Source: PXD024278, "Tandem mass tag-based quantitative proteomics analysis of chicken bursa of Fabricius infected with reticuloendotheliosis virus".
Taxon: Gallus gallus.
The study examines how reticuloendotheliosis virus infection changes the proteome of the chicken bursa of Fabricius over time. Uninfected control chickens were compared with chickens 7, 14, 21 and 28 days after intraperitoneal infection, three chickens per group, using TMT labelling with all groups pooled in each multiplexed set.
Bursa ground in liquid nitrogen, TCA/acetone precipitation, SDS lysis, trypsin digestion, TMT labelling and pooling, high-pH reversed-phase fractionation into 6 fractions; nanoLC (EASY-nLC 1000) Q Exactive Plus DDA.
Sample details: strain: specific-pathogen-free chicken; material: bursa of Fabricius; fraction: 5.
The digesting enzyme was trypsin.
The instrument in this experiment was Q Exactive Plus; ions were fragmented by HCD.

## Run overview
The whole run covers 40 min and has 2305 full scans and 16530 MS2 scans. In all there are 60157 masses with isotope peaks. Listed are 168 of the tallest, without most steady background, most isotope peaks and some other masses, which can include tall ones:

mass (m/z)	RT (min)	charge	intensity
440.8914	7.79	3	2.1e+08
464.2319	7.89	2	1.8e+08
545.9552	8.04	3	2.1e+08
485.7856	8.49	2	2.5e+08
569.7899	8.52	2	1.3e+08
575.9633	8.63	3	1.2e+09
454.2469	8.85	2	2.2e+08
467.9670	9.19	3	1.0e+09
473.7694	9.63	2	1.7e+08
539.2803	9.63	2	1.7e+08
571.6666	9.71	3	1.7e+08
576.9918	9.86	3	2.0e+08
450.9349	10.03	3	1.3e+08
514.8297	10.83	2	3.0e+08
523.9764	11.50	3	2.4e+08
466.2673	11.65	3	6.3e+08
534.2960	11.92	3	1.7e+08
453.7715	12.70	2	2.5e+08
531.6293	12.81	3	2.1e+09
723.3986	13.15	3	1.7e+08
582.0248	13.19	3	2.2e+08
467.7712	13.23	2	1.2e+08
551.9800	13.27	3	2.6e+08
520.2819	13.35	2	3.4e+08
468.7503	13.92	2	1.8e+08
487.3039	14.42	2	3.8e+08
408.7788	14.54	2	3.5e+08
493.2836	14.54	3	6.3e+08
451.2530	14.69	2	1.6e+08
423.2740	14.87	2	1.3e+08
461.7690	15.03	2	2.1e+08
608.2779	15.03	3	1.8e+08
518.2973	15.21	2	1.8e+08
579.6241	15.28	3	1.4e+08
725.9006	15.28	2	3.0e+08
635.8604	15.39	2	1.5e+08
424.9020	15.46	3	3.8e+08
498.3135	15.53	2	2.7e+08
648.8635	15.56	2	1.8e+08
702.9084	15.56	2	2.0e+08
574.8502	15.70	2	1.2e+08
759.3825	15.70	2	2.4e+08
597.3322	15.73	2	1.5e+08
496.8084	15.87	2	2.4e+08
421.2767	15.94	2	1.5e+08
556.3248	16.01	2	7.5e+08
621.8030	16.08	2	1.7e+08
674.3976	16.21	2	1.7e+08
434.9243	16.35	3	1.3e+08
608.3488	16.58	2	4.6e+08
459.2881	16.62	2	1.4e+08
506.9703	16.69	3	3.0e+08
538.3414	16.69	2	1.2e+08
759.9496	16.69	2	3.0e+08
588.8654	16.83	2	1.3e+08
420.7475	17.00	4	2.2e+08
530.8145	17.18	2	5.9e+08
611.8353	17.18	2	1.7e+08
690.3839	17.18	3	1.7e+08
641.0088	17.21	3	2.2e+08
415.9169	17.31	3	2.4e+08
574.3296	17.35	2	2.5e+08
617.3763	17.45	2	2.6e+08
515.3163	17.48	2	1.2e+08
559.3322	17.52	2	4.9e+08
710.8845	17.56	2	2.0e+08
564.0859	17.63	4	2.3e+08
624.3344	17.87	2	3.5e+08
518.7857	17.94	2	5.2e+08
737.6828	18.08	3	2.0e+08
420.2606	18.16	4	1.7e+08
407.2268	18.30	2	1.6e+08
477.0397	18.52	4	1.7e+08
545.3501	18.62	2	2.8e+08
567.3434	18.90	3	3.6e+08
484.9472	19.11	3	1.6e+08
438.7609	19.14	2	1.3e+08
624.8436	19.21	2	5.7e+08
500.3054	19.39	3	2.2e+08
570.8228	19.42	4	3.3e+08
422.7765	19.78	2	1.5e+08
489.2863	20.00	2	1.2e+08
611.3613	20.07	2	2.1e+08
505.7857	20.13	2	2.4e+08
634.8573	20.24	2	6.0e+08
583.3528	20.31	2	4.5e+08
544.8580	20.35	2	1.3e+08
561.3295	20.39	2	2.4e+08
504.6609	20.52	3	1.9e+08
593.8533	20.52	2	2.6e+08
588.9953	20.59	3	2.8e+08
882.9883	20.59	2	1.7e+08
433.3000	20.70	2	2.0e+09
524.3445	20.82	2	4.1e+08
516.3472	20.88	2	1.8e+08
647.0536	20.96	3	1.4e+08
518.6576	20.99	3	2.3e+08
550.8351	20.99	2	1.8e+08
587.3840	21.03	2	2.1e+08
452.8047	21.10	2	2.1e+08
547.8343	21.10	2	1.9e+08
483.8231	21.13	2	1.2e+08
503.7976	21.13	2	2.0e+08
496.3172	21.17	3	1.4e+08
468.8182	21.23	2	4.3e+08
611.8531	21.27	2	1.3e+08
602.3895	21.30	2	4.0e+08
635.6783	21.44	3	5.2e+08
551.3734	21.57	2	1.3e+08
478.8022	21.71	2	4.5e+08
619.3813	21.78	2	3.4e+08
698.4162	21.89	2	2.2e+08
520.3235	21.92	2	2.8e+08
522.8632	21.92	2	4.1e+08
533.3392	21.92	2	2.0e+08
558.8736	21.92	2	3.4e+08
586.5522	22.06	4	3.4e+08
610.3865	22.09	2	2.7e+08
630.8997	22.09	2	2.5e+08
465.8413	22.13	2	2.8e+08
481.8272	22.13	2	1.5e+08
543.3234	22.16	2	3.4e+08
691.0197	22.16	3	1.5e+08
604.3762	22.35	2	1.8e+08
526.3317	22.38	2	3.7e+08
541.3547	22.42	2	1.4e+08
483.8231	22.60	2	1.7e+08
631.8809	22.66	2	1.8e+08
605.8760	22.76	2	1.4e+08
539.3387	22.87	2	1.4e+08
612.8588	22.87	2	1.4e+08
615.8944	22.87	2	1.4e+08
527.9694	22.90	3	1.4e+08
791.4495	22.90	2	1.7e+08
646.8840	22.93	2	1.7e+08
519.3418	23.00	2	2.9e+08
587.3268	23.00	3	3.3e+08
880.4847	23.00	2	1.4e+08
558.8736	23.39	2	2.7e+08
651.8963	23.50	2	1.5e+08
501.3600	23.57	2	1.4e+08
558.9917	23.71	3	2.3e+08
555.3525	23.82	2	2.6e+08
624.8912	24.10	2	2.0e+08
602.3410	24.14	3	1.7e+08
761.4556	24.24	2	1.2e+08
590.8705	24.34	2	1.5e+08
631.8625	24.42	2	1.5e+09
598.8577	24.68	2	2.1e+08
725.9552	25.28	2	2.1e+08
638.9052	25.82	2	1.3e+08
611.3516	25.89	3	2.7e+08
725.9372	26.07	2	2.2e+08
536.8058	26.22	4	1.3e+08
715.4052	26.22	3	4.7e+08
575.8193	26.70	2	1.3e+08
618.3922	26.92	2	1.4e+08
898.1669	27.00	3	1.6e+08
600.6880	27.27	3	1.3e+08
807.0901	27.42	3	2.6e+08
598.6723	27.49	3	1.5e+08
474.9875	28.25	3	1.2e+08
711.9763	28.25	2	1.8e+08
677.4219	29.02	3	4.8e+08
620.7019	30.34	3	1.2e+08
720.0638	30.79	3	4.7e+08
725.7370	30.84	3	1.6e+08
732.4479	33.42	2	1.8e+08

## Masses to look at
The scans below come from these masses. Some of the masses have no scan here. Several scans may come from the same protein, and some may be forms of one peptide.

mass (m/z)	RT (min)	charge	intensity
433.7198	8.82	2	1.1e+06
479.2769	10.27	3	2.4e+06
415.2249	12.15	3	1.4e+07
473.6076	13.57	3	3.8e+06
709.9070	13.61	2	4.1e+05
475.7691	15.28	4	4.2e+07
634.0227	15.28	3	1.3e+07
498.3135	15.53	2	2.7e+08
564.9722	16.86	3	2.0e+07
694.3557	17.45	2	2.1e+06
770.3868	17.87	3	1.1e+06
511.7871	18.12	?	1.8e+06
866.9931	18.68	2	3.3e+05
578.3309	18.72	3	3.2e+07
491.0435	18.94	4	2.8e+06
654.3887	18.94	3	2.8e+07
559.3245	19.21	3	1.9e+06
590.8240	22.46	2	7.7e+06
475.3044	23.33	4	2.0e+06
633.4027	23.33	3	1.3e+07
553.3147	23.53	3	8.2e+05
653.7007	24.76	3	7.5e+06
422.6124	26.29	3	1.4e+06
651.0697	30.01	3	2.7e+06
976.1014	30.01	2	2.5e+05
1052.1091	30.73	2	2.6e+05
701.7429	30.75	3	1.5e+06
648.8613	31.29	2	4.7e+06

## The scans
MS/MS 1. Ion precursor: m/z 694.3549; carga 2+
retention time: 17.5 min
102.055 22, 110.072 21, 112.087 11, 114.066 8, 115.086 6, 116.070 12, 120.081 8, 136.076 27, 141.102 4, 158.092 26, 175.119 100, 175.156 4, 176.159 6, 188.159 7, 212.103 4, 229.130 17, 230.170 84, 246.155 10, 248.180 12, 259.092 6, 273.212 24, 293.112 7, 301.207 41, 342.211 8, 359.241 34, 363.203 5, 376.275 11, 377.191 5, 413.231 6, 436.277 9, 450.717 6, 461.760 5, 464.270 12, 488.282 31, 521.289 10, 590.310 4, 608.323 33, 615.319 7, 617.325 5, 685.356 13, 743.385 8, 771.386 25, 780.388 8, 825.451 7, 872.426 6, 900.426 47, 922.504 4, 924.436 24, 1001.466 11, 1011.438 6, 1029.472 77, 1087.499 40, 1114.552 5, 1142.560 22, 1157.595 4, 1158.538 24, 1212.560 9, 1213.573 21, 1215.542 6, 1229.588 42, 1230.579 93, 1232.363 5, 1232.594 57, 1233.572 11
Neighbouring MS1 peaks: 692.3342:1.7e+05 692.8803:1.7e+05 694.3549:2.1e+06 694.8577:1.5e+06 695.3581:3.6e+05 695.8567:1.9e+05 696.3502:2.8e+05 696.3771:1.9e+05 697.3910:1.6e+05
Proposed sequence: [TMT6plex]-AYGSYEELAR, almost certain
Fragment assignments: y1 at 175.12; y2 at 246.16; y3 at 359.24; y4 at 488.28; y5 at 617.33; y6 at 780.39; y8 at 924.44; y9 at 1087.50; b1 at 301.21; b2 at 464.27; b3 at 521.29; b4 at 608.32; b5 at 771.39; b6 at 900.43; b7 at 1029.47; b8 at 1142.56; y1-NH3 at 158.09; y2-NH3 at 229.13; y3-NH3 at 342.21; b4-H2O at 590.31; a1 at 273.21; a2 at 436.28; a8 at 1114.55; p-H2O^2 at 685.36; EE internal at 259.09; YE internal at 293.11; imm(E) at 102.06; imm(R-NH3) at 112.09; imm(Y) at 136.08; tag ion at 230.17

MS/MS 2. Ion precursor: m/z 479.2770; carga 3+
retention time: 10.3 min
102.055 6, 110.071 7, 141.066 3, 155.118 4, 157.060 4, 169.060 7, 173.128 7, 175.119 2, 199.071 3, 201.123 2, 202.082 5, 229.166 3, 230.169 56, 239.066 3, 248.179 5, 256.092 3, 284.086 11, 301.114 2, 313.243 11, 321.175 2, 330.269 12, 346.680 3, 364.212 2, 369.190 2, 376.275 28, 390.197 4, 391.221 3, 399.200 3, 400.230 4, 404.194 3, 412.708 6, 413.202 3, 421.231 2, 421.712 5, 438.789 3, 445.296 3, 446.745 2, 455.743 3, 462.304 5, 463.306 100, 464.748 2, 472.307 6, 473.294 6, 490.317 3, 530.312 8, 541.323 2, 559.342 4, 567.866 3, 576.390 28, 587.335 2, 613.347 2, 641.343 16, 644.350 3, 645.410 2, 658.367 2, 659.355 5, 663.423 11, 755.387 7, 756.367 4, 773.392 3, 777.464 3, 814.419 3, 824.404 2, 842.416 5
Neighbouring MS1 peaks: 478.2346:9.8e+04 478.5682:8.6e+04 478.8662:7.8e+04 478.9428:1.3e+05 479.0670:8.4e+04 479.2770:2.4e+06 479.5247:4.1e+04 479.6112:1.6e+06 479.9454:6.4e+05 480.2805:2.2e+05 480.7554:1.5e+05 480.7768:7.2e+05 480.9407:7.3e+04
Proposed sequence: EGDK[TMT6plex]NSLSK[TMT6plex], almost certain
Fragment assignments: y1 at 376.28; y2 at 463.31; y3 at 576.39; y4 at 663.42; y5 at 777.46; y6^2 at 567.87; b4 at 659.36; b5 at 773.39; y2-H2O at 445.30; y4-H2O at 645.41; b2-H2O at 169.06; b3-H2O at 284.09; b4-H2O at 641.34; b4-H2O^2 at 321.18; b5-H2O at 755.39; b5-NH3 at 756.37; b6-H2O at 842.42; b6-H2O^2 at 421.71; a1 at 102.06; SL-CO internal at 173.13; SL internal at 201.12; NS internal at 202.08; K[TMT6plex]N internal at 472.31; DK[TMT6plex] internal at 473.29; GDK[TMT6plex] internal at 530.31; K[TMT6plex]NS internal at 559.34; DK[TMT6plex]N internal at 587.34; tag ion at 230.17

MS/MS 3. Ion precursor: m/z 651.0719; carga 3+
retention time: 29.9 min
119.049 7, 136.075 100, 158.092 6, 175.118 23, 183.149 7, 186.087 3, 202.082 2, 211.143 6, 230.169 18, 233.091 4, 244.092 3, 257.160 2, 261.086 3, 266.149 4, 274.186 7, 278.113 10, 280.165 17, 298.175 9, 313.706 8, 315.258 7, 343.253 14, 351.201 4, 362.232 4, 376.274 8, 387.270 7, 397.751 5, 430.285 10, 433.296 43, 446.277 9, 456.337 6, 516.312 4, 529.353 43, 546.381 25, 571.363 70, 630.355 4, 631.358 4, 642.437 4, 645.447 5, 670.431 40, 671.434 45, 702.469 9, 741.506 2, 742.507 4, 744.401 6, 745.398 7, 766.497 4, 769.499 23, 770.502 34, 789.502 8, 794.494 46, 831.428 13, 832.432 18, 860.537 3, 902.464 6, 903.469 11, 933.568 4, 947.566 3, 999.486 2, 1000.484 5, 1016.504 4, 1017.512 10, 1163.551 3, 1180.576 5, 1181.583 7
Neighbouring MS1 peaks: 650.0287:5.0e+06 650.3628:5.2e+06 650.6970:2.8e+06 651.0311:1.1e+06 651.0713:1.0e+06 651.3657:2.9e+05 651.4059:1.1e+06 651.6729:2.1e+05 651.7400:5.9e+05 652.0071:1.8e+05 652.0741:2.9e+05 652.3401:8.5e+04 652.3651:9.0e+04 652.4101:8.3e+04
Proposed sequence: [TMT6plex]-TVVPPAPLSASGVLGK[TMT6plex], almost certain
Fragment assignments: y1 at 376.27; y2 at 433.30; y3 at 546.38; y4 at 645.45; y5 at 702.47; y6 at 789.50; y7 at 860.54; y8 at 947.57; b2 at 430.29; b3 at 529.35; b6 at 794.49; a6 at 766.50; PPA internal at 266.15; PLS-H2O internal at 280.17; PLS internal at 298.18; tag ion at 230.17

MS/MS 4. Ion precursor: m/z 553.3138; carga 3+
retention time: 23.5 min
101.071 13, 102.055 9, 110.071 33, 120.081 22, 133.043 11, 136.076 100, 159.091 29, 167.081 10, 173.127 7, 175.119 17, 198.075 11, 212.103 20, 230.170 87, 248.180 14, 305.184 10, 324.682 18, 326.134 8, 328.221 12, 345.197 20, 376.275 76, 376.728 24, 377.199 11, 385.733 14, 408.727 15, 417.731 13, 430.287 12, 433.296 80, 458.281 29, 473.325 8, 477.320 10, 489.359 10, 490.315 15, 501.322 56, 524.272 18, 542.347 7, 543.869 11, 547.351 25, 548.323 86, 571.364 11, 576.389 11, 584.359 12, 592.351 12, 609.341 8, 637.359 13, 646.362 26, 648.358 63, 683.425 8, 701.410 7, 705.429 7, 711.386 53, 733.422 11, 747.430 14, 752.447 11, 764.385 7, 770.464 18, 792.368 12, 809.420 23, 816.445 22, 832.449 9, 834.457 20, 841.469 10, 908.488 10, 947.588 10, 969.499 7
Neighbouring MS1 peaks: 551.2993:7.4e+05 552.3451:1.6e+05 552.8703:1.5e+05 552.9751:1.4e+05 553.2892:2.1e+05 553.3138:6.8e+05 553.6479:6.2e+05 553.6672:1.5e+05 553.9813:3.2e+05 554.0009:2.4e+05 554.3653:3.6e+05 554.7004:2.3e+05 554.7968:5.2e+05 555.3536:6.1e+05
Proposed sequence: [TMT6plex]-TLGM[Oxidation]VSIYN[Deamidated]GK[TMT6plex], almost certain
Fragment assignments: y1 at 376.28; y2 at 433.30; y3 at 548.32; y4 at 711.39; b3 at 501.32; b4 at 648.36; b5 at 747.43; b6 at 834.46; b4-CH4SO at 584.36; b5-CH4SO at 683.43; b6-CH4SO at 770.46; b6-H2O at 816.45; a3 at 473.33; imm(Y) at 136.08; tag ion at 230.17

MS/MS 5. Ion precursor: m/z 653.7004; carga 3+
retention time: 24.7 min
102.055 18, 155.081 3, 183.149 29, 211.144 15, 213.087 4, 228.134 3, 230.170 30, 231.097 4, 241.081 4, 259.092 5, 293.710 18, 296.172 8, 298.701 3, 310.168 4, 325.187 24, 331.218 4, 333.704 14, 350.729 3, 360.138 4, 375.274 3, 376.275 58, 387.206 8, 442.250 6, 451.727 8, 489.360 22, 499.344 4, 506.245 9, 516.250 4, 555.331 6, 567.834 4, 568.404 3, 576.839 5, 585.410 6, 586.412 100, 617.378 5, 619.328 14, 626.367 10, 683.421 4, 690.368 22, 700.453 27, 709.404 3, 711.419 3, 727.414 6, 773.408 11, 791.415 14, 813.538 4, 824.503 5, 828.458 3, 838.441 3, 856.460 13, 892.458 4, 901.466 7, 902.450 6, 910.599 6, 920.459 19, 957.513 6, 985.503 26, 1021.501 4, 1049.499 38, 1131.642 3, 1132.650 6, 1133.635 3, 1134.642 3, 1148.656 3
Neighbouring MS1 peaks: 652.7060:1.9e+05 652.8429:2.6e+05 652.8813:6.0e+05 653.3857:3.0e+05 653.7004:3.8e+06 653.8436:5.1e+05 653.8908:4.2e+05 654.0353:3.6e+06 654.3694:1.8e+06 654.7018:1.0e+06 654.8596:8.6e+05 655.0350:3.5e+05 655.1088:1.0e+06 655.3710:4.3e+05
Proposed sequence: [TMT6plex]-M[Oxidation]EIATEEPLNPIK[TMT6plex], almost certain
Fragment assignments: y1 at 376.28; y2 at 489.36; y3 at 586.41; y3^2 at 293.71; y4 at 700.45; y4^2 at 350.73; y5 at 813.54; y6 at 910.60; b2 at 506.25; b3 at 619.33; b4 at 690.37; b5 at 791.42; b6 at 920.46; b7 at 1049.50; y3-H2O at 568.40; y4-NH3 at 683.42; b2-CH4SO at 442.25; b3-CH4SO at 555.33; b4-CH4SO at 626.37; b5-CH4SO at 727.41; b5-H2O at 773.41; b6-CH4SO at 856.46; b6-H2O at 902.45; b7-CH4SO at 985.50; a6 at 892.46; a7 at 1021.50; PL-CO internal at 183.15; PL internal at 211.14; TE-H2O internal at 213.09; LN internal at 228.13; TE internal at 231.10; EE-H2O internal at 241.08; EE internal at 259.09; PLN internal at 325.19; TEE internal at 360.14; imm(E) at 102.06; tag ion at 230.17

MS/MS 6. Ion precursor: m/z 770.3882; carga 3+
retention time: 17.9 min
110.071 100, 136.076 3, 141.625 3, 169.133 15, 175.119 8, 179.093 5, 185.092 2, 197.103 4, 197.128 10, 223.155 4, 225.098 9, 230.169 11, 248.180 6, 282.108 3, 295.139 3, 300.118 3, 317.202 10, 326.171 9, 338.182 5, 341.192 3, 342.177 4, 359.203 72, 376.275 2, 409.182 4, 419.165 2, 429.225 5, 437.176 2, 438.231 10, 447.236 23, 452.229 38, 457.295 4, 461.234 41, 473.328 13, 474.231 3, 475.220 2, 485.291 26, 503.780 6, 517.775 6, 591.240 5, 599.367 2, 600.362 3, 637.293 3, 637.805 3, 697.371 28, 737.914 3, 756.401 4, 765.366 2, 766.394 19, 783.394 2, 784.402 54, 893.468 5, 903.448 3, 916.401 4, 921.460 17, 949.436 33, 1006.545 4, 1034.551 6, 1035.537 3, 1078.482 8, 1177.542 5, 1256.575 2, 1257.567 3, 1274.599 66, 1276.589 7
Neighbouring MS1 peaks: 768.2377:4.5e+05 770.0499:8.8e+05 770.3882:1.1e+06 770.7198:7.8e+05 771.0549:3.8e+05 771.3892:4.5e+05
Proposed sequence: [TMT6plex]-SPAPN[Deamidated]SHIPVEPSQYDPSR selected as M+1, highly likely
Fragment assignments: y1 at 175.12; y3 at 359.20; y4 at 474.23; y5 at 637.29; y8 at 949.44; y8^2 at 475.22; y9 at 1078.48; y10 at 1177.54; y11 at 1274.60; y11^2 at 637.81; b1 at 317.20; b3 at 485.29; b5 at 697.37; b6 at 784.40; b7 at 921.46; b7^2 at 461.23; b8 at 1034.55; b8^2 at 517.78; y3-H2O at 341.19; y3-NH3 at 342.18; y11-NH3 at 1257.57; b6-H2O at 766.39; b7-H2O at 903.45; b7-H2O^2 at 452.23; a3 at 457.30; a7 at 893.47; a8 at 1006.55; PV-CO internal at 169.13; PS internal at 185.09; SH-CO internal at 197.10; PV internal at 197.13; SH internal at 225.10; PN[Deamidated]S-H2O internal at 282.11; PN[Deamidated]S internal at 300.12; PVE internal at 326.17; SHI internal at 338.18; PN[Deamidated]SH internal at 437.18; PSQYD internal at 591.24; imm(H) at 110.07; imm(Y) at 136.08; tag ion at 230.17

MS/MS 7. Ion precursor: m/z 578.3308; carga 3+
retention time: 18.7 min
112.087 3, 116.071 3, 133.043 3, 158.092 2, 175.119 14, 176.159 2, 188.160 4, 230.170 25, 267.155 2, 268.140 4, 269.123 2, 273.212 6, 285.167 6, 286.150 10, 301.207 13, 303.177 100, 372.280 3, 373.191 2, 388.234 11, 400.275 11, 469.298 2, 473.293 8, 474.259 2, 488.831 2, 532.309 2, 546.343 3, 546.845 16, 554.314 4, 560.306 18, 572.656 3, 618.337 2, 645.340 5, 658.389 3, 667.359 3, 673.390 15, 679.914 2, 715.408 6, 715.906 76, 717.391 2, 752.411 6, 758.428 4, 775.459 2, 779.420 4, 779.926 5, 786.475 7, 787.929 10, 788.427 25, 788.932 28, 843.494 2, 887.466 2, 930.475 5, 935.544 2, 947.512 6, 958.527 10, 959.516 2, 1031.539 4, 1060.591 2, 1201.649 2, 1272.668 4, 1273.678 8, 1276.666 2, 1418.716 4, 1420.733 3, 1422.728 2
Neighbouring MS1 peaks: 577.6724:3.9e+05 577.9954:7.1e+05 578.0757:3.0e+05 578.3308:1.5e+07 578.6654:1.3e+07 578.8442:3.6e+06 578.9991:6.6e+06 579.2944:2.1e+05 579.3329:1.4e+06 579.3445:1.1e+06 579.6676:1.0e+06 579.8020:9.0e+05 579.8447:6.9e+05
Proposed sequence: [TMT6plex]-AVC[Carbamidomethyl]LIGDK[TMT6plex]DQR, almost certain
Fragment assignments: y1 at 175.12; y2 at 303.18; y4 at 775.46; y4^2 at 388.23; y6 at 947.51; y6^2 at 474.26; y7 at 1060.59; y9^2 at 667.36; b1 at 301.21; b2 at 400.28; b3 at 560.31; b4 at 673.39; b5 at 786.48; b6 at 843.49; b7 at 958.53; b8^2 at 658.39; b9^2 at 715.91; y1-NH3 at 158.09; y2-H2O at 285.17; y2-NH3 at 286.15; y4-NH3 at 758.43; y6-NH3 at 930.48; a1 at 273.21; a2 at 372.28; a3 at 532.31; p-NH3^3 at 572.66; VC[Carbamidomethyl]L internal at 373.19; DK[TMT6plex] internal at 473.29; GDK[TMT6plex]D internal at 645.34; imm(R-NH3) at 112.09; imm(C(cam)) at 133.04; tag ion at 230.17

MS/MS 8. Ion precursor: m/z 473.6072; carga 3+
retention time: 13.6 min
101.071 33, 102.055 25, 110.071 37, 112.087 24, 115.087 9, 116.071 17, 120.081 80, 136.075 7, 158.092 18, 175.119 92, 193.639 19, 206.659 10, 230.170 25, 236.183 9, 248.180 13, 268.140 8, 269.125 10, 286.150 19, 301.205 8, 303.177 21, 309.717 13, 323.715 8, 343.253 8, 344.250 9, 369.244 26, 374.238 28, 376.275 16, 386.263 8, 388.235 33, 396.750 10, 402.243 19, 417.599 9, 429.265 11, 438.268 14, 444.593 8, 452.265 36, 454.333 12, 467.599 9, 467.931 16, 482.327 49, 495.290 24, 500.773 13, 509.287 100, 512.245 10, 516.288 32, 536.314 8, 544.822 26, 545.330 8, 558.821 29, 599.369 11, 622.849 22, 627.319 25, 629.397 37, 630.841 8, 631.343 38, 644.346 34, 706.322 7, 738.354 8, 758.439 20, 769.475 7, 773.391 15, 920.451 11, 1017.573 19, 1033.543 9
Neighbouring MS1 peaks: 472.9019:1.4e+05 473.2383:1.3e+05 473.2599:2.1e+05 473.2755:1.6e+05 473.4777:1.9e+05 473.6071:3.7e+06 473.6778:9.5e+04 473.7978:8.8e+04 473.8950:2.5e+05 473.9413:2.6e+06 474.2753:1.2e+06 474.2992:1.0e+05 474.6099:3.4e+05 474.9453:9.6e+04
Proposed sequence: [TMT6plex]-RLFEQNVQR, almost certain
Fragment assignments: y1 at 175.12; y2 at 303.18; y3 at 402.24; y4 at 516.29; y5 at 644.35; y6 at 773.39; y7 at 920.45; y8 at 1033.54; b1^2 at 193.64; b3^2 at 323.72; b4^2 at 388.24; b5^2 at 452.27; b6 at 1017.57; b6^2 at 509.29; b7^2 at 558.82; b8^2 at 622.85; y1-NH3 at 158.09; y2-NH3 at 286.15; y5-NH3 at 627.32; b2-NH3 at 482.33; b3-NH3 at 629.40; b4-NH3 at 758.44; b6-NH3^2 at 500.77; p-H2O^3 at 467.60; p-NH3^3 at 467.93; imm(Q) at 101.07; imm(E) at 102.06; imm(R-NH3) at 112.09; imm(F) at 120.08; tag ion at 230.17

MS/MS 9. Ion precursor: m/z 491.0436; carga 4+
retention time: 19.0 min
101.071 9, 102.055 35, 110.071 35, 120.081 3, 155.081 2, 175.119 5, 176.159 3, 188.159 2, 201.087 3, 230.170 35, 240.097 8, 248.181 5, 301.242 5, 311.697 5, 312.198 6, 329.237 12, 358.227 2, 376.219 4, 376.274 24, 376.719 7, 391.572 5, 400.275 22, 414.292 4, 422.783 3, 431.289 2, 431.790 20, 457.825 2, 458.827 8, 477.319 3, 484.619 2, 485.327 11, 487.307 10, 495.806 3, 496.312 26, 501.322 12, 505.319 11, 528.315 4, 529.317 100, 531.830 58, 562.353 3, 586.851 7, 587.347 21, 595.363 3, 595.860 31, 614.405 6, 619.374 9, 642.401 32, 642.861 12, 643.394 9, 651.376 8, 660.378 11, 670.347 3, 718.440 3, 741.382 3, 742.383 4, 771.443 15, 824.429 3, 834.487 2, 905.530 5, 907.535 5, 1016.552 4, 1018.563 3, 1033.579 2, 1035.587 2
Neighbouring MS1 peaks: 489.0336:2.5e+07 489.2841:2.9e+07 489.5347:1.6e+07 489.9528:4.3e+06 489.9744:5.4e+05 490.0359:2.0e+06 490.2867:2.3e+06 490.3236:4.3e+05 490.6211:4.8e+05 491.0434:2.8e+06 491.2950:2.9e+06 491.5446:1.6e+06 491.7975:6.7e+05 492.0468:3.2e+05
Proposed sequence: [TMT6plex]-VAEIEQAEK[TMT6plex]EK[TMT6plex], almost certain
Fragment assignments: y1 at 376.27; y2 at 505.32; y3^2 at 431.79; y4^2 at 496.31; y5^2 at 531.83; y6^2 at 595.86; y7^2 at 660.38; b1 at 329.24; b2 at 400.28; b3 at 529.32; b4 at 642.40; b5 at 771.44; y2-H2O at 487.31; y3-H2O^2 at 422.78; y6-H2O^2 at 586.85; y6-NH3^2 at 587.35; y7-H2O^2 at 651.38; a1 at 301.24; a3 at 501.32; a4 at 614.41; AE internal at 201.09; imm(Q) at 101.07; imm(E) at 102.06; tag ion at 230.17

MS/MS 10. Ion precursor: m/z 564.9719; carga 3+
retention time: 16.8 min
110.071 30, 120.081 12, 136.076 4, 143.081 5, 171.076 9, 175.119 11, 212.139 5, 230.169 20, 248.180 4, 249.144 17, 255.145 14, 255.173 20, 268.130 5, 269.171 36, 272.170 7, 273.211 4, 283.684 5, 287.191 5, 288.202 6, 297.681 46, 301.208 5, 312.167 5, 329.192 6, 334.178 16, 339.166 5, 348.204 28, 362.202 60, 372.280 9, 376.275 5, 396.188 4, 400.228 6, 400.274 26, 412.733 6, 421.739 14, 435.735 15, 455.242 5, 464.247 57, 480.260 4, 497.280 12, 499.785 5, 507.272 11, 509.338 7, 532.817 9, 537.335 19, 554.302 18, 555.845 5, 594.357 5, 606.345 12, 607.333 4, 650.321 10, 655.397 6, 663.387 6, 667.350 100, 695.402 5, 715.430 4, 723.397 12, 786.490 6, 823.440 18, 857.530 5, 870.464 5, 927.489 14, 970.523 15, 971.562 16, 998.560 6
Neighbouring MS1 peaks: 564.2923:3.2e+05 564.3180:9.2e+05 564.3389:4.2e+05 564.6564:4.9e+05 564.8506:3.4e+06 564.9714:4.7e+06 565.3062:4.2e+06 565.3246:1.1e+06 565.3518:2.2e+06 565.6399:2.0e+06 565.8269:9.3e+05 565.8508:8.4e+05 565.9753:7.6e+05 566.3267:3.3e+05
Proposed sequence: [TMT6plex]-GLHGEFGVP[Oxidation]GPAGPR, highly likely
Fragment assignments: y1 at 175.12; y2 at 272.17; y3 at 329.19; y4 at 400.23; y5 at 497.28; y5^2 at 249.14; y6 at 554.30; y7 at 667.35; y7^2 at 334.18; y9 at 823.44; b1 at 287.19; b2 at 400.27; b3 at 537.34; b3^2 at 269.17; b4 at 594.36; b4^2 at 297.68; b5 at 723.40; b5^2 at 362.20; b6 at 870.46; b6^2 at 435.74; b7 at 927.49; b7^2 at 464.25; y2-NH3 at 255.15; y3-NH3 at 312.17; y5-NH3 at 480.26; y7-NH3 at 650.32; b7-H2O^2 at 455.24; a2 at 372.28; a3 at 509.34; a5 at 695.40; P[Oxidation]G-CO internal at 143.08; P[Oxidation]G internal at 171.08; P[Oxidation]GP internal at 268.13; P[Oxidation]GPA internal at 339.17; P[Oxidation]GPAG internal at 396.19; imm(H) at 110.07; imm(F) at 120.08; tag ion at 230.17

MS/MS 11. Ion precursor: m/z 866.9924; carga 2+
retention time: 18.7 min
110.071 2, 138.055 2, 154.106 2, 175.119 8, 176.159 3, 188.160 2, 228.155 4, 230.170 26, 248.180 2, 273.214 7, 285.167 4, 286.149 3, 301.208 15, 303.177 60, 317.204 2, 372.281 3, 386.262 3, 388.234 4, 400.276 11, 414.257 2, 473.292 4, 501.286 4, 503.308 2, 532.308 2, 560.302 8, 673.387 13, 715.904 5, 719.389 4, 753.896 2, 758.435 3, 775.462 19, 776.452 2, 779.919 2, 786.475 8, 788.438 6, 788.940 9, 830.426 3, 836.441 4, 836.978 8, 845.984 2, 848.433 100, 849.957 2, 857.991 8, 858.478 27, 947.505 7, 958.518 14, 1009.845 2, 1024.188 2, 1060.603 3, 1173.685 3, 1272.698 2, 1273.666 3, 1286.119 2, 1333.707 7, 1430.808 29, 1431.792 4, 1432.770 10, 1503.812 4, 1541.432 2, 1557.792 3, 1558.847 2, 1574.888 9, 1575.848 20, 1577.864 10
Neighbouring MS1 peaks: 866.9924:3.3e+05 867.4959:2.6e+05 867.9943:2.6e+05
The same neutral mass as scan 7, in a different charge state and at about the same time. Recurring here: that scan's b5, b7, b9^2, y1, y2, y4, y6 and y7.
Proposed sequence: [TMT6plex]-AVC[Carbamidomethyl]LIGDK[TMT6plex]DQR, almost certain
Fragment assignments: y1 at 175.12; y2 at 303.18; y4 at 775.46; y6 at 947.51; y7 at 1060.60; y8 at 1173.69; y9 at 1333.71; y10 at 1432.77; b1 at 301.21; b2 at 400.28; b3 at 560.30; b4 at 673.39; b5 at 786.48; b7 at 958.52; b9 at 1430.81; b9^2 at 715.90; b10 at 1558.85; y2-H2O at 285.17; y2-NH3 at 286.15; y4-NH3 at 758.44; a1 at 273.21; a2 at 372.28; a3 at 532.31; p-H2O^2 at 857.99; p-NH3^2 at 858.48; DK[TMT6plex] internal at 473.29; tag ion at 230.17

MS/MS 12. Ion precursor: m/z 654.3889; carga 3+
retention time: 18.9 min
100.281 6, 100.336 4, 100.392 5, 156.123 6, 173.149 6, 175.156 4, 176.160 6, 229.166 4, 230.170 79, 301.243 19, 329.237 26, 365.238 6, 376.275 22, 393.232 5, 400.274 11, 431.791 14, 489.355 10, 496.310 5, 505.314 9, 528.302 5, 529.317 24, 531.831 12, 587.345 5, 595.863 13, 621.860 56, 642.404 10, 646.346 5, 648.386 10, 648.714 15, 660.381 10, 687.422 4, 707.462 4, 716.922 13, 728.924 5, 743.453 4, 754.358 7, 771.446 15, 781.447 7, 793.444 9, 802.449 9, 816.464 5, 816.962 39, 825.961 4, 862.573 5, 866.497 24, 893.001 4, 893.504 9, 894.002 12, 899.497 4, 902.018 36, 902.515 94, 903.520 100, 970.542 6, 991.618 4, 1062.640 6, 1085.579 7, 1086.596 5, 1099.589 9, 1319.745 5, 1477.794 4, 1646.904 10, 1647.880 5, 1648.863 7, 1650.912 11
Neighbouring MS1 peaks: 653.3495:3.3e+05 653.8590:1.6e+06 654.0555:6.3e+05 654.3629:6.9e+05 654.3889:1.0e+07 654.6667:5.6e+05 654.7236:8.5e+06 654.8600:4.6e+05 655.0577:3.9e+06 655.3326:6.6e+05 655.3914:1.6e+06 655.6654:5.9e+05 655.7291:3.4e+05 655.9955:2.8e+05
Same neutral mass as scan 9, at another charge and at about the same time. Recurring here: scan 9's b5, y1, y2, y3^2, y4^2, y5^2, y6^2 and y7^2.
Proposed sequence: [TMT6plex]-VAEIEQAEK[TMT6plex]EK[TMT6plex], almost certain
Fragment assignments: y1 at 376.28; y2 at 505.31; y3 at 862.57; y3^2 at 431.79; y4 at 991.62; y4^2 at 496.31; y5 at 1062.64; y5^2 at 531.83; y6^2 at 595.86; y7 at 1319.75; y7^2 at 660.38; y8^2 at 716.92; y9^2 at 781.45; y10^2 at 816.96; b1 at 329.24; b2 at 400.27; b3 at 529.32; b4 at 642.40; b5 at 771.45; b6 at 899.50; b7 at 970.54; b8 at 1099.59; b9^2 at 728.92; b10^2 at 793.44; y6-NH3^2 at 587.35; a1 at 301.24; a5 at 743.45; p-H2O^3 at 648.39; p-NH3^3 at 648.71; tag ion at 230.17

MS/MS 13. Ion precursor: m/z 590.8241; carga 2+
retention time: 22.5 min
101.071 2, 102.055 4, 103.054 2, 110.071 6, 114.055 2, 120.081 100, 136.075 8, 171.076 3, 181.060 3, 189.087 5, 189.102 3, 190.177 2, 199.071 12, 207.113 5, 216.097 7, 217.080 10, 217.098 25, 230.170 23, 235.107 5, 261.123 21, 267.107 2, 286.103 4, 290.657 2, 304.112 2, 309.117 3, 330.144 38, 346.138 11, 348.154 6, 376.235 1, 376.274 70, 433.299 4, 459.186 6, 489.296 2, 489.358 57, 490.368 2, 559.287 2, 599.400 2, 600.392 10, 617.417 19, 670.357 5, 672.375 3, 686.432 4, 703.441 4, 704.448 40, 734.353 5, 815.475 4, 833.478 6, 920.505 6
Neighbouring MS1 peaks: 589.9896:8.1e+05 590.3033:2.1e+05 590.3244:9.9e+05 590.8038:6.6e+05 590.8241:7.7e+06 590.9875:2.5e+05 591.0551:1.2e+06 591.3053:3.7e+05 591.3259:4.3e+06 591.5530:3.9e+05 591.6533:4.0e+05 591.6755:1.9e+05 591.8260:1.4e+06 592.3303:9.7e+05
Proposed sequence: [Acetyl]-AFSESQLK[TMT6plex], almost certain
Fragment assignments: y1 at 376.27; y2 at 489.36; y3 at 617.42; y4 at 704.45; b1 at 114.06; b2 at 261.12; b3 at 348.15; y3-NH3 at 600.39; y4-H2O at 686.43; y5-H2O at 815.48; b3-H2O at 330.14; b4-H2O at 459.19; SE-CO internal at 189.09; SE-H2O internal at 199.07; FS-CO internal at 207.11; SQ internal at 216.10; SE internal at 217.08; FS-H2O internal at 217.10; FS internal at 235.11; SES-H2O internal at 286.10; SES internal at 304.11; imm(Q) at 101.07; imm(E) at 102.06; imm(F) at 120.08; tag ion at 230.17

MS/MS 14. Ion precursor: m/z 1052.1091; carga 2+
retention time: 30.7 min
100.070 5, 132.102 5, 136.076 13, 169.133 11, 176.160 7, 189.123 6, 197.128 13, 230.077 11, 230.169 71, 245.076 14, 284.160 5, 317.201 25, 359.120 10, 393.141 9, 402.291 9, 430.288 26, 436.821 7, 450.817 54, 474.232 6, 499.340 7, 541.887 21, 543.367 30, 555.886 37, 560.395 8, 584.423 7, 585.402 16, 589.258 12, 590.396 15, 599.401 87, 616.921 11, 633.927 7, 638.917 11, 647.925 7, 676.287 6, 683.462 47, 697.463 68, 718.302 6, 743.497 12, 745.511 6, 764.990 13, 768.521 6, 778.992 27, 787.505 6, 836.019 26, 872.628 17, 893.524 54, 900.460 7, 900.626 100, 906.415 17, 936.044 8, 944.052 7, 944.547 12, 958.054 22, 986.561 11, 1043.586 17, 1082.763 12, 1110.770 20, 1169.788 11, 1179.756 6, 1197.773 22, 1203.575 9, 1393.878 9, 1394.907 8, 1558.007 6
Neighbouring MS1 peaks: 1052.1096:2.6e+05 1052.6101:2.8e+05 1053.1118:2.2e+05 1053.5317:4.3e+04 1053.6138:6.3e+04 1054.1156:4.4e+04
Proposed sequence: [TMT6plex]-SILK[TMT6plex]PLSPVYNDEGL, almost certain
Fragment assignments: y1 at 132.10; y2 at 189.12; y8 at 906.42; y11 at 1203.58; b1 at 317.20; b2 at 430.29; b3 at 543.37; b4 at 900.63; b6 at 1110.77; b7 at 1197.77; b7^2 at 599.40; b8^2 at 647.93; b9^2 at 697.46; b10^2 at 778.99; b11^2 at 836.02; b12^2 at 893.52; b13^2 at 958.05; b14^2 at 986.56; b7-H2O^2 at 590.40; b8-H2O^2 at 638.92; a2 at 402.29; a4 at 872.63; a6 at 1082.76; p-NH3^2 at 1043.59; PV-CO internal at 169.13; PV internal at 197.13; ND internal at 230.08; DE internal at 245.08; SPV internal at 284.16; NDE internal at 359.12; YND internal at 393.14; PVYN internal at 474.23; PVYND internal at 589.26; PVYNDE internal at 718.30; imm(Y) at 136.08; tag ion at 230.17

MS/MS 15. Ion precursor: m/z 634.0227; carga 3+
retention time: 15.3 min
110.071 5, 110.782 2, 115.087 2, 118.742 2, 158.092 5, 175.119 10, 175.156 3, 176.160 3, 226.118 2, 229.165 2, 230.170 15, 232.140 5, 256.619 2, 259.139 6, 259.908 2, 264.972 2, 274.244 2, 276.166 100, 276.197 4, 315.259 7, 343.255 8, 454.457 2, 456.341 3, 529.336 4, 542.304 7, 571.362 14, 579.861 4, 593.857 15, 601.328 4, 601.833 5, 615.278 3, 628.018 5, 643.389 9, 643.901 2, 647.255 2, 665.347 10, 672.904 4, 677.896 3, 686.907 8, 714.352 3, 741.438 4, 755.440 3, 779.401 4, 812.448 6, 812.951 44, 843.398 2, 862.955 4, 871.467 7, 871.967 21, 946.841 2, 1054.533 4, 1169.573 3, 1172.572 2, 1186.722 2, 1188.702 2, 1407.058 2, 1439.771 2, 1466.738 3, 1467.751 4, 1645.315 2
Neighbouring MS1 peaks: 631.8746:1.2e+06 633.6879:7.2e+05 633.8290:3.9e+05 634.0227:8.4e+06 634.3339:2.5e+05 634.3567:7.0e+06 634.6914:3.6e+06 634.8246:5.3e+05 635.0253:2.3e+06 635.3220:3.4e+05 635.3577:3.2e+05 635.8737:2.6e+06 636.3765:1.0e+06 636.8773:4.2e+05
Proposed sequence: [TMT6plex]-LIDK[TMT6plex]EEVSHDTR, almost certain
Fragment assignments: y1 at 175.12; y2 at 276.17; y5 at 615.28; y6 at 714.35; y7 at 843.40; y9^2 at 665.35; y11^2 at 779.40; b1 at 343.26; b2 at 456.34; b3 at 571.36; b5^2 at 529.34; b6 at 1186.72; b6^2 at 593.86; b7^2 at 643.39; b8^2 at 686.91; b9^2 at 755.44; b10^2 at 812.95; y1-NH3 at 158.09; y2-NH3 at 259.14; b8-H2O^2 at 677.90; a1 at 315.26; p-H2O^3 at 628.02; imm(H) at 110.07; tag ion at 230.17

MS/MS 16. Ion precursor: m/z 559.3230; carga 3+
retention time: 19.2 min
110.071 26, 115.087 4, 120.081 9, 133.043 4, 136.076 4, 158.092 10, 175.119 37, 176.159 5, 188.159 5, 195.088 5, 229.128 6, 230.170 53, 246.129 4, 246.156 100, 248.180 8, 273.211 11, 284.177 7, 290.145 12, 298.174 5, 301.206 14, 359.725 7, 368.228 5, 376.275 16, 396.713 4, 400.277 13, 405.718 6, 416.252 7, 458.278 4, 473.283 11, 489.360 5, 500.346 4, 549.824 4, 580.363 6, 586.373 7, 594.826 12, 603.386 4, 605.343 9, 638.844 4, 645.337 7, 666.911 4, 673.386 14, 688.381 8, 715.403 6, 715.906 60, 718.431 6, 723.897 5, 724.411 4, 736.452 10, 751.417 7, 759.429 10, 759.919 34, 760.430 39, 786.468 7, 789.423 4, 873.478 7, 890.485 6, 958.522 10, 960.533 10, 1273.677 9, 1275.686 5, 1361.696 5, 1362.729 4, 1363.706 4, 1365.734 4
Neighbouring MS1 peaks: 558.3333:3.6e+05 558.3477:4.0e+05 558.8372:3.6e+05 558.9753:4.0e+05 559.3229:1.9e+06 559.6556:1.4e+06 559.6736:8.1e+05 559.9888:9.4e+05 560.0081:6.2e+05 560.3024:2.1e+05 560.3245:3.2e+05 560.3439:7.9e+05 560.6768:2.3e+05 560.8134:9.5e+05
Proposed sequence: [TMT6plex]-AVC[Carbamidomethyl]LIGDK[TMT6plex]DAR, almost certain
Fragment assignments: y1 at 175.12; y2 at 246.16; y4 at 718.43; y4^2 at 359.73; y6 at 890.49; y9^2 at 638.84; y10^2 at 688.38; b1 at 301.21; b2 at 400.28; b4 at 673.39; b5 at 786.47; b7 at 958.52; b9^2 at 715.91; b10^2 at 751.42; y1-NH3 at 158.09; y2-NH3 at 229.13; y8-H2O^2 at 549.82; a1 at 273.21; GDK[TMT6plex]D internal at 645.34; imm(C(cam)) at 133.04; tag ion at 230.17

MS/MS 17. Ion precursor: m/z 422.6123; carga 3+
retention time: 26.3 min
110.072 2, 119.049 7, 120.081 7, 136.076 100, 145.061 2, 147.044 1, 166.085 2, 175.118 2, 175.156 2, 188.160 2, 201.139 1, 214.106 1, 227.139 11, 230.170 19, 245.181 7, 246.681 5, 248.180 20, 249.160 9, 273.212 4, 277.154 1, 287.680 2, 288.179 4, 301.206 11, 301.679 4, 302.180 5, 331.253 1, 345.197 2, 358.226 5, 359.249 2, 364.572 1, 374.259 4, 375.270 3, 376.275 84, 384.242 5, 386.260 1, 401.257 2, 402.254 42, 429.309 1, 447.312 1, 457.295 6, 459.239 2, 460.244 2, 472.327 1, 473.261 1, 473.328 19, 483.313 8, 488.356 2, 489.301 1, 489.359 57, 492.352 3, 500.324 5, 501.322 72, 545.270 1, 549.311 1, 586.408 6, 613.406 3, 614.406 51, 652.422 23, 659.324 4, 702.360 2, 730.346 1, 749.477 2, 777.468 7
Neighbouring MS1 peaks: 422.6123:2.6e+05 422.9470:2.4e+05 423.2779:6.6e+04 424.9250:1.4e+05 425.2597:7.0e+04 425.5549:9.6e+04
Proposed sequence: [TMT6plex]-SAILYLK[TMT6plex], less likely
Fragment assignments: y1 at 376.28; y2 at 489.36; y2^2 at 245.18; y3 at 652.42; b3 at 501.32; b4 at 614.41; b5 at 777.47; y1-NH3 at 359.25; b3-H2O at 483.31; a3 at 473.33; a4 at 586.41; a5 at 749.48; LY-CO internal at 249.16; LY internal at 277.15; imm(Y) at 136.08; tag ion at 230.17

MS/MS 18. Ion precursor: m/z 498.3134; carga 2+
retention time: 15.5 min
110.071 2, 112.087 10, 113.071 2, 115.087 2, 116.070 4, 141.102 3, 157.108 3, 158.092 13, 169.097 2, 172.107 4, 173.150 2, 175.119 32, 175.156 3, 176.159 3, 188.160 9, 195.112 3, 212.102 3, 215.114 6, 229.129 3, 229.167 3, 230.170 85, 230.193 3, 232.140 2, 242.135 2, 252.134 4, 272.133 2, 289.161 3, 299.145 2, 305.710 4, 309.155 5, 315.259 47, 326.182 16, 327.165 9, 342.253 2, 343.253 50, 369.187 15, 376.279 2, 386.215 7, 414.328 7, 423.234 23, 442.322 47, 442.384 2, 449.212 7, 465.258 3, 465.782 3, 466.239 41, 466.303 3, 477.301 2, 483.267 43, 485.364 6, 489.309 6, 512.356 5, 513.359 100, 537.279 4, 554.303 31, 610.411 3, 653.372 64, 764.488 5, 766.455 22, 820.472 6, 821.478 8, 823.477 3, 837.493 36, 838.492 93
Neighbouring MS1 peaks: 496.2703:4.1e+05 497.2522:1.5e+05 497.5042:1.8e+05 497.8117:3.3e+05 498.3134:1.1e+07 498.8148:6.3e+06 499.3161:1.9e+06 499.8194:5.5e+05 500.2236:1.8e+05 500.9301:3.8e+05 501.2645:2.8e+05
Proposed sequence: [TMT6plex]-IVAPPGGR, almost certain
Fragment assignments: y1 at 175.12; y2 at 232.14; y3 at 289.16; y4 at 386.22; y5 at 483.27; y5^2 at 242.14; y6 at 554.30; y7 at 653.37; b1 at 343.25; b2 at 442.32; b3 at 513.36; b4 at 610.41; b6 at 764.49; y1-H2O at 157.11; y1-NH3 at 158.09; y2-NH3 at 215.11; y3-NH3 at 272.13; y4-NH3 at 369.19; y5-NH3 at 466.24; y6-NH3 at 537.28; a1 at 315.26; a2 at 414.33; a3 at 485.36; p-H2O^2 at 489.31; AP-CO internal at 141.10; AP internal at 169.10; PP internal at 195.11; PGG internal at 212.10; PPG internal at 252.13; PPGG internal at 309.16; imm(R-NH3) at 112.09; tag ion at 230.17

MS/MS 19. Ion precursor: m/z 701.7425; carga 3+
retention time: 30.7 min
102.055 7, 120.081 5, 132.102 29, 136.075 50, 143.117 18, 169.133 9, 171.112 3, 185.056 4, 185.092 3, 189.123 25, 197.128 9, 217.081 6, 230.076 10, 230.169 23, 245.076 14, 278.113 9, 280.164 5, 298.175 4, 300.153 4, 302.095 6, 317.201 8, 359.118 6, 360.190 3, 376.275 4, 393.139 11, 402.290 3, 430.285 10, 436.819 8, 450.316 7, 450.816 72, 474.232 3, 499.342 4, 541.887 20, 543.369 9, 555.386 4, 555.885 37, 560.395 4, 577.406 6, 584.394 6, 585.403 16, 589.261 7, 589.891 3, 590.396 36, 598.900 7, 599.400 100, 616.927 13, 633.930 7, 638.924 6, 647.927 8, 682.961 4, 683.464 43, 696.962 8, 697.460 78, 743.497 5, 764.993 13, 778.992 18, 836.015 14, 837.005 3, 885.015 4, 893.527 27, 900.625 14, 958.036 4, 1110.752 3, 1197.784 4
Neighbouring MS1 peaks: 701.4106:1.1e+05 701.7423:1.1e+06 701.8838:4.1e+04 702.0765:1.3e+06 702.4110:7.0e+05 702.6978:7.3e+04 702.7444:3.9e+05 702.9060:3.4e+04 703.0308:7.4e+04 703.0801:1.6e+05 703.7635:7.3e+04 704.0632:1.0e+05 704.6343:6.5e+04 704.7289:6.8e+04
Same neutral mass as scan 14, at another charge and at about the same time. The peaks in common include that scan's b7^2, b8^2, b9^2, b10^2, b11^2, b12^2, y1 and y2.
Proposed sequence: [TMT6plex]-SILK[TMT6plex]PLSPVYNDEGL, almost certain
Fragment assignments: y1 at 132.10; y2 at 189.12; b1 at 317.20; b2 at 430.29; b3 at 543.37; b4 at 900.63; b4^2 at 450.82; b5^2 at 499.34; b6 at 1110.75; b6^2 at 555.89; b7 at 1197.78; b7^2 at 599.40; b8^2 at 647.93; b9^2 at 697.46; b10^2 at 778.99; b11^2 at 836.02; b12^2 at 893.53; y2-H2O at 171.11; y3-H2O at 300.15; b7-H2O^2 at 590.40; b8-H2O^2 at 638.92; b12-NH3^2 at 885.02; a2 at 402.29; PV-CO internal at 169.13; SP internal at 185.09; PV internal at 197.13; DE-CO internal at 217.08; ND internal at 230.08; DE internal at 245.08; YN internal at 278.11; PLS-H2O internal at 280.16; PLS internal at 298.18; DEG internal at 302.10; NDE internal at 359.12; PVY internal at 360.19; YND internal at 393.14; PVYN internal at 474.23; PVYND internal at 589.26; imm(E) at 102.06; imm(Y) at 136.08; tag ion at 230.17

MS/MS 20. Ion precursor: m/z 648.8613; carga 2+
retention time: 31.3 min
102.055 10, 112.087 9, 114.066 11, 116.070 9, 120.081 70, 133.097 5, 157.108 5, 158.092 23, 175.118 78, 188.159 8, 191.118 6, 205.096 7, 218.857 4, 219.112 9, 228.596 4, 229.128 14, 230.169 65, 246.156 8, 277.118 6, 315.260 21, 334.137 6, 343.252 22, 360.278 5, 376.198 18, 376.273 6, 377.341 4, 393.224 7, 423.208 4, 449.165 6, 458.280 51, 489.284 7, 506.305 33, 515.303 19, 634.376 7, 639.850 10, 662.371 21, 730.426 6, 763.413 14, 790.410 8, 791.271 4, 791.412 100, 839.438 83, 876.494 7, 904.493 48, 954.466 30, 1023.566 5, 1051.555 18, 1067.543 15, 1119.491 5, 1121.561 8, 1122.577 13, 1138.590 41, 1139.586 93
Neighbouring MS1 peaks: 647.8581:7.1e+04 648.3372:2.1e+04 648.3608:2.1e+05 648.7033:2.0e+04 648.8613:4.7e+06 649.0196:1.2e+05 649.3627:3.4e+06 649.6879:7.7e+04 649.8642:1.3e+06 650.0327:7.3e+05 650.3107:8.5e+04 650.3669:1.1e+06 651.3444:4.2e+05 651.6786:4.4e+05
Proposed sequence: [TMT6plex]-LN[Deamidated]GFEIFAR, almost certain
Fragment assignments: y1 at 175.12; y2 at 246.16; y3 at 393.22; y4 at 506.31; y7 at 839.44; y8 at 954.47; b1 at 343.25; b2 at 458.28; b3 at 515.30; b4 at 662.37; b5 at 791.41; b6 at 904.49; b7 at 1051.56; y1-H2O at 157.11; y1-NH3 at 158.09; y2-NH3 at 229.13; y3-NH3 at 376.20; y4-NH3 at 489.28; a1 at 315.26; a4 at 634.38; a5 at 763.41; a6 at 876.49; a7 at 1023.57; p-H2O^2 at 639.85; FA-CO internal at 191.12; GF internal at 205.10; FA internal at 219.11; FE internal at 277.12; GFE internal at 334.14; N[Deamidated]GFE internal at 449.17; imm(E) at 102.06; imm(R-NH3) at 112.09; imm(F) at 120.08; tag ion at 230.17

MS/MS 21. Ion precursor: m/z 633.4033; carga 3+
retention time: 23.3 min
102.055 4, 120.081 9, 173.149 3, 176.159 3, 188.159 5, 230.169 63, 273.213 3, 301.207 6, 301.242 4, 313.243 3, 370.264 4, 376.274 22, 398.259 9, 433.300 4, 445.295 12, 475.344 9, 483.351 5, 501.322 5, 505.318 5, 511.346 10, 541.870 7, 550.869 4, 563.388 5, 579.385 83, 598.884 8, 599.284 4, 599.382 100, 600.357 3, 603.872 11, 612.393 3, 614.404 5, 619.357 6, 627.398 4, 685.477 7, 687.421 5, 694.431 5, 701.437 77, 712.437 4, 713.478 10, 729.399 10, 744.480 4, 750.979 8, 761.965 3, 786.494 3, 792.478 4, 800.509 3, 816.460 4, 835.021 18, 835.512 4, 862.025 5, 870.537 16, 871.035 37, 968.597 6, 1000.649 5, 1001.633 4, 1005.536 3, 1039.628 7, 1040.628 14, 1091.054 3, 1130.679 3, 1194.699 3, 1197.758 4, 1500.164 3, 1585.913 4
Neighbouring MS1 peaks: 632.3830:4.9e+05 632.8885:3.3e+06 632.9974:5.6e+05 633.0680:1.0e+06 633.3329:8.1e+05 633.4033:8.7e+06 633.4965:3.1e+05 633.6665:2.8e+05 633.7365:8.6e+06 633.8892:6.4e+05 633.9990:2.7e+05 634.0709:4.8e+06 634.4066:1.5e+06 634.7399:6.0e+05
Proposed sequence: [TMT6plex]-PAITLK[TMT6plex]DPEVK[TMT6plex], almost certain
Fragment assignments: y1 at 376.27; y2 at 475.34; y4 at 701.44; y5 at 816.46; y8^2 at 694.43; y9^2 at 750.98; y10^2 at 786.49; b2 at 398.26; b3 at 511.35; b4 at 612.39; b6^2 at 541.87; b7 at 1197.76; b7^2 at 599.38; b9^2 at 712.44; b10^2 at 761.97; a2 at 370.26; a3 at 483.35; p-H2O^3 at 627.40; ITLK[TMT6plex] internal at 685.48; TLK[TMT6plex]D internal at 687.42; imm(E) at 102.06; tag ion at 230.17

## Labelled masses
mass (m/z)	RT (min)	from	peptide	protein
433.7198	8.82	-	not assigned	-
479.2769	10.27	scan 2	EGDK[TMT6plex]NSLSK[TMT6plex]	S100A6
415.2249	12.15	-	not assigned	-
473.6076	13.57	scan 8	[TMT6plex]-RLFEQNVQR	UBE2M
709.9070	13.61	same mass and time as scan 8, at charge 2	[TMT6plex]-RLFEQNVQR	UBE2M
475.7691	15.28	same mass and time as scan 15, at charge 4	[TMT6plex]-LIDK[TMT6plex]EEVSHDTR	A4GALT
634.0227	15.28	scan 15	[TMT6plex]-LIDK[TMT6plex]EEVSHDTR	A4GALT
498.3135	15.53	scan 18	[TMT6plex]-IVAPPGGR	DPYSL2
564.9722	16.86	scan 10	[TMT6plex]-GLHGEFGVP[Oxidation]GPAGPR	COL1A2
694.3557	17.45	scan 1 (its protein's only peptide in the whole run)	[TMT6plex]-AYGSYEELAR	DHDH (rests on one peptide)
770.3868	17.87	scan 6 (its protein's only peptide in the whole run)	[TMT6plex]-SPAPN[Deamidated]SHIPVEPSQYDPSR selected as M+1	LIG1 (rests on one peptide)
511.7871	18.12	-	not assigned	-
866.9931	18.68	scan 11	[TMT6plex]-AVC[Carbamidomethyl]LIGDK[TMT6plex]DQR	SMARCA5
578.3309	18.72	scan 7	[TMT6plex]-AVC[Carbamidomethyl]LIGDK[TMT6plex]DQR	SMARCA5
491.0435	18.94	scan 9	[TMT6plex]-VAEIEQAEK[TMT6plex]EK[TMT6plex]	CCT2
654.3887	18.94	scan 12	[TMT6plex]-VAEIEQAEK[TMT6plex]EK[TMT6plex]	CCT2
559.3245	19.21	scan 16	[TMT6plex]-AVC[Carbamidomethyl]LIGDK[TMT6plex]DAR	a variant or close relative of SMARCA5
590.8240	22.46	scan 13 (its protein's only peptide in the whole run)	[Acetyl]-AFSESQLK[TMT6plex]	UEVLD (rests on one peptide)
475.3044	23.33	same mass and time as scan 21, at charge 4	[TMT6plex]-PAITLK[TMT6plex]DPEVK[TMT6plex]	A4GALT
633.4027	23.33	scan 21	[TMT6plex]-PAITLK[TMT6plex]DPEVK[TMT6plex]	A4GALT
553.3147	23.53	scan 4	[TMT6plex]-TLGM[Oxidation]VSIYN[Deamidated]GK[TMT6plex]	ITGAV
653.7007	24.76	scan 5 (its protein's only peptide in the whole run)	[TMT6plex]-M[Oxidation]EIATEEPLNPIK[TMT6plex]	PPA2 (rests on one peptide)
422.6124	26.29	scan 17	[TMT6plex]-SAILYLK[TMT6plex] (only a guess)	ITGAV, if the peptide is right
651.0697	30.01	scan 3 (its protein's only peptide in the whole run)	[TMT6plex]-TVVPPAPLSASGVLGK[TMT6plex]	LIG1 (rests on one peptide)
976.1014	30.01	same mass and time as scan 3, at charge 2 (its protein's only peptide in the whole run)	[TMT6plex]-TVVPPAPLSASGVLGK[TMT6plex]	LIG1 (rests on one peptide)
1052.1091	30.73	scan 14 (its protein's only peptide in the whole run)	[TMT6plex]-SILK[TMT6plex]PLSPVYNDEGL	Ubiquinol-cytochrome c chaperone domain-containing protein (Q5ZIZ3) (rests on one peptide)
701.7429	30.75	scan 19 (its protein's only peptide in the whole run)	[TMT6plex]-SILK[TMT6plex]PLSPVYNDEGL	Ubiquinol-cytochrome c chaperone domain-containing protein (Q5ZIZ3) (rests on one peptide)
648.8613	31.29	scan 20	[TMT6plex]-LN[Deamidated]GFEIFAR	ITGAV

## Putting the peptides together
- Scans 3 and 6: 2 peptides of DNA ligase 1 (LIG1, A0A8V0XK84). These scans cover residues 296-314 and 436-451 of its 961 residues.
- Scans 4 and 20: 2 peptides of Integrin alpha-V (ITGAV, P26008). These scans cover residues 267-277 and 349-357 of its 1034 residues. Scan 17 may belong here too.
- Scans 7, 11 and 16: 2 peptides of SNF2 related chromatin remodeling ATPase 5 (SMARCA5, A0A8V0Y5Z2) or of its close relatives.
- Scans 15 and 21: 2 peptides of NADH-cytochrome b5 reductase 3 (A4GALT, A0A8V0YHD4). These scans cover residues 138-148 and 153-164 of its 407 residues.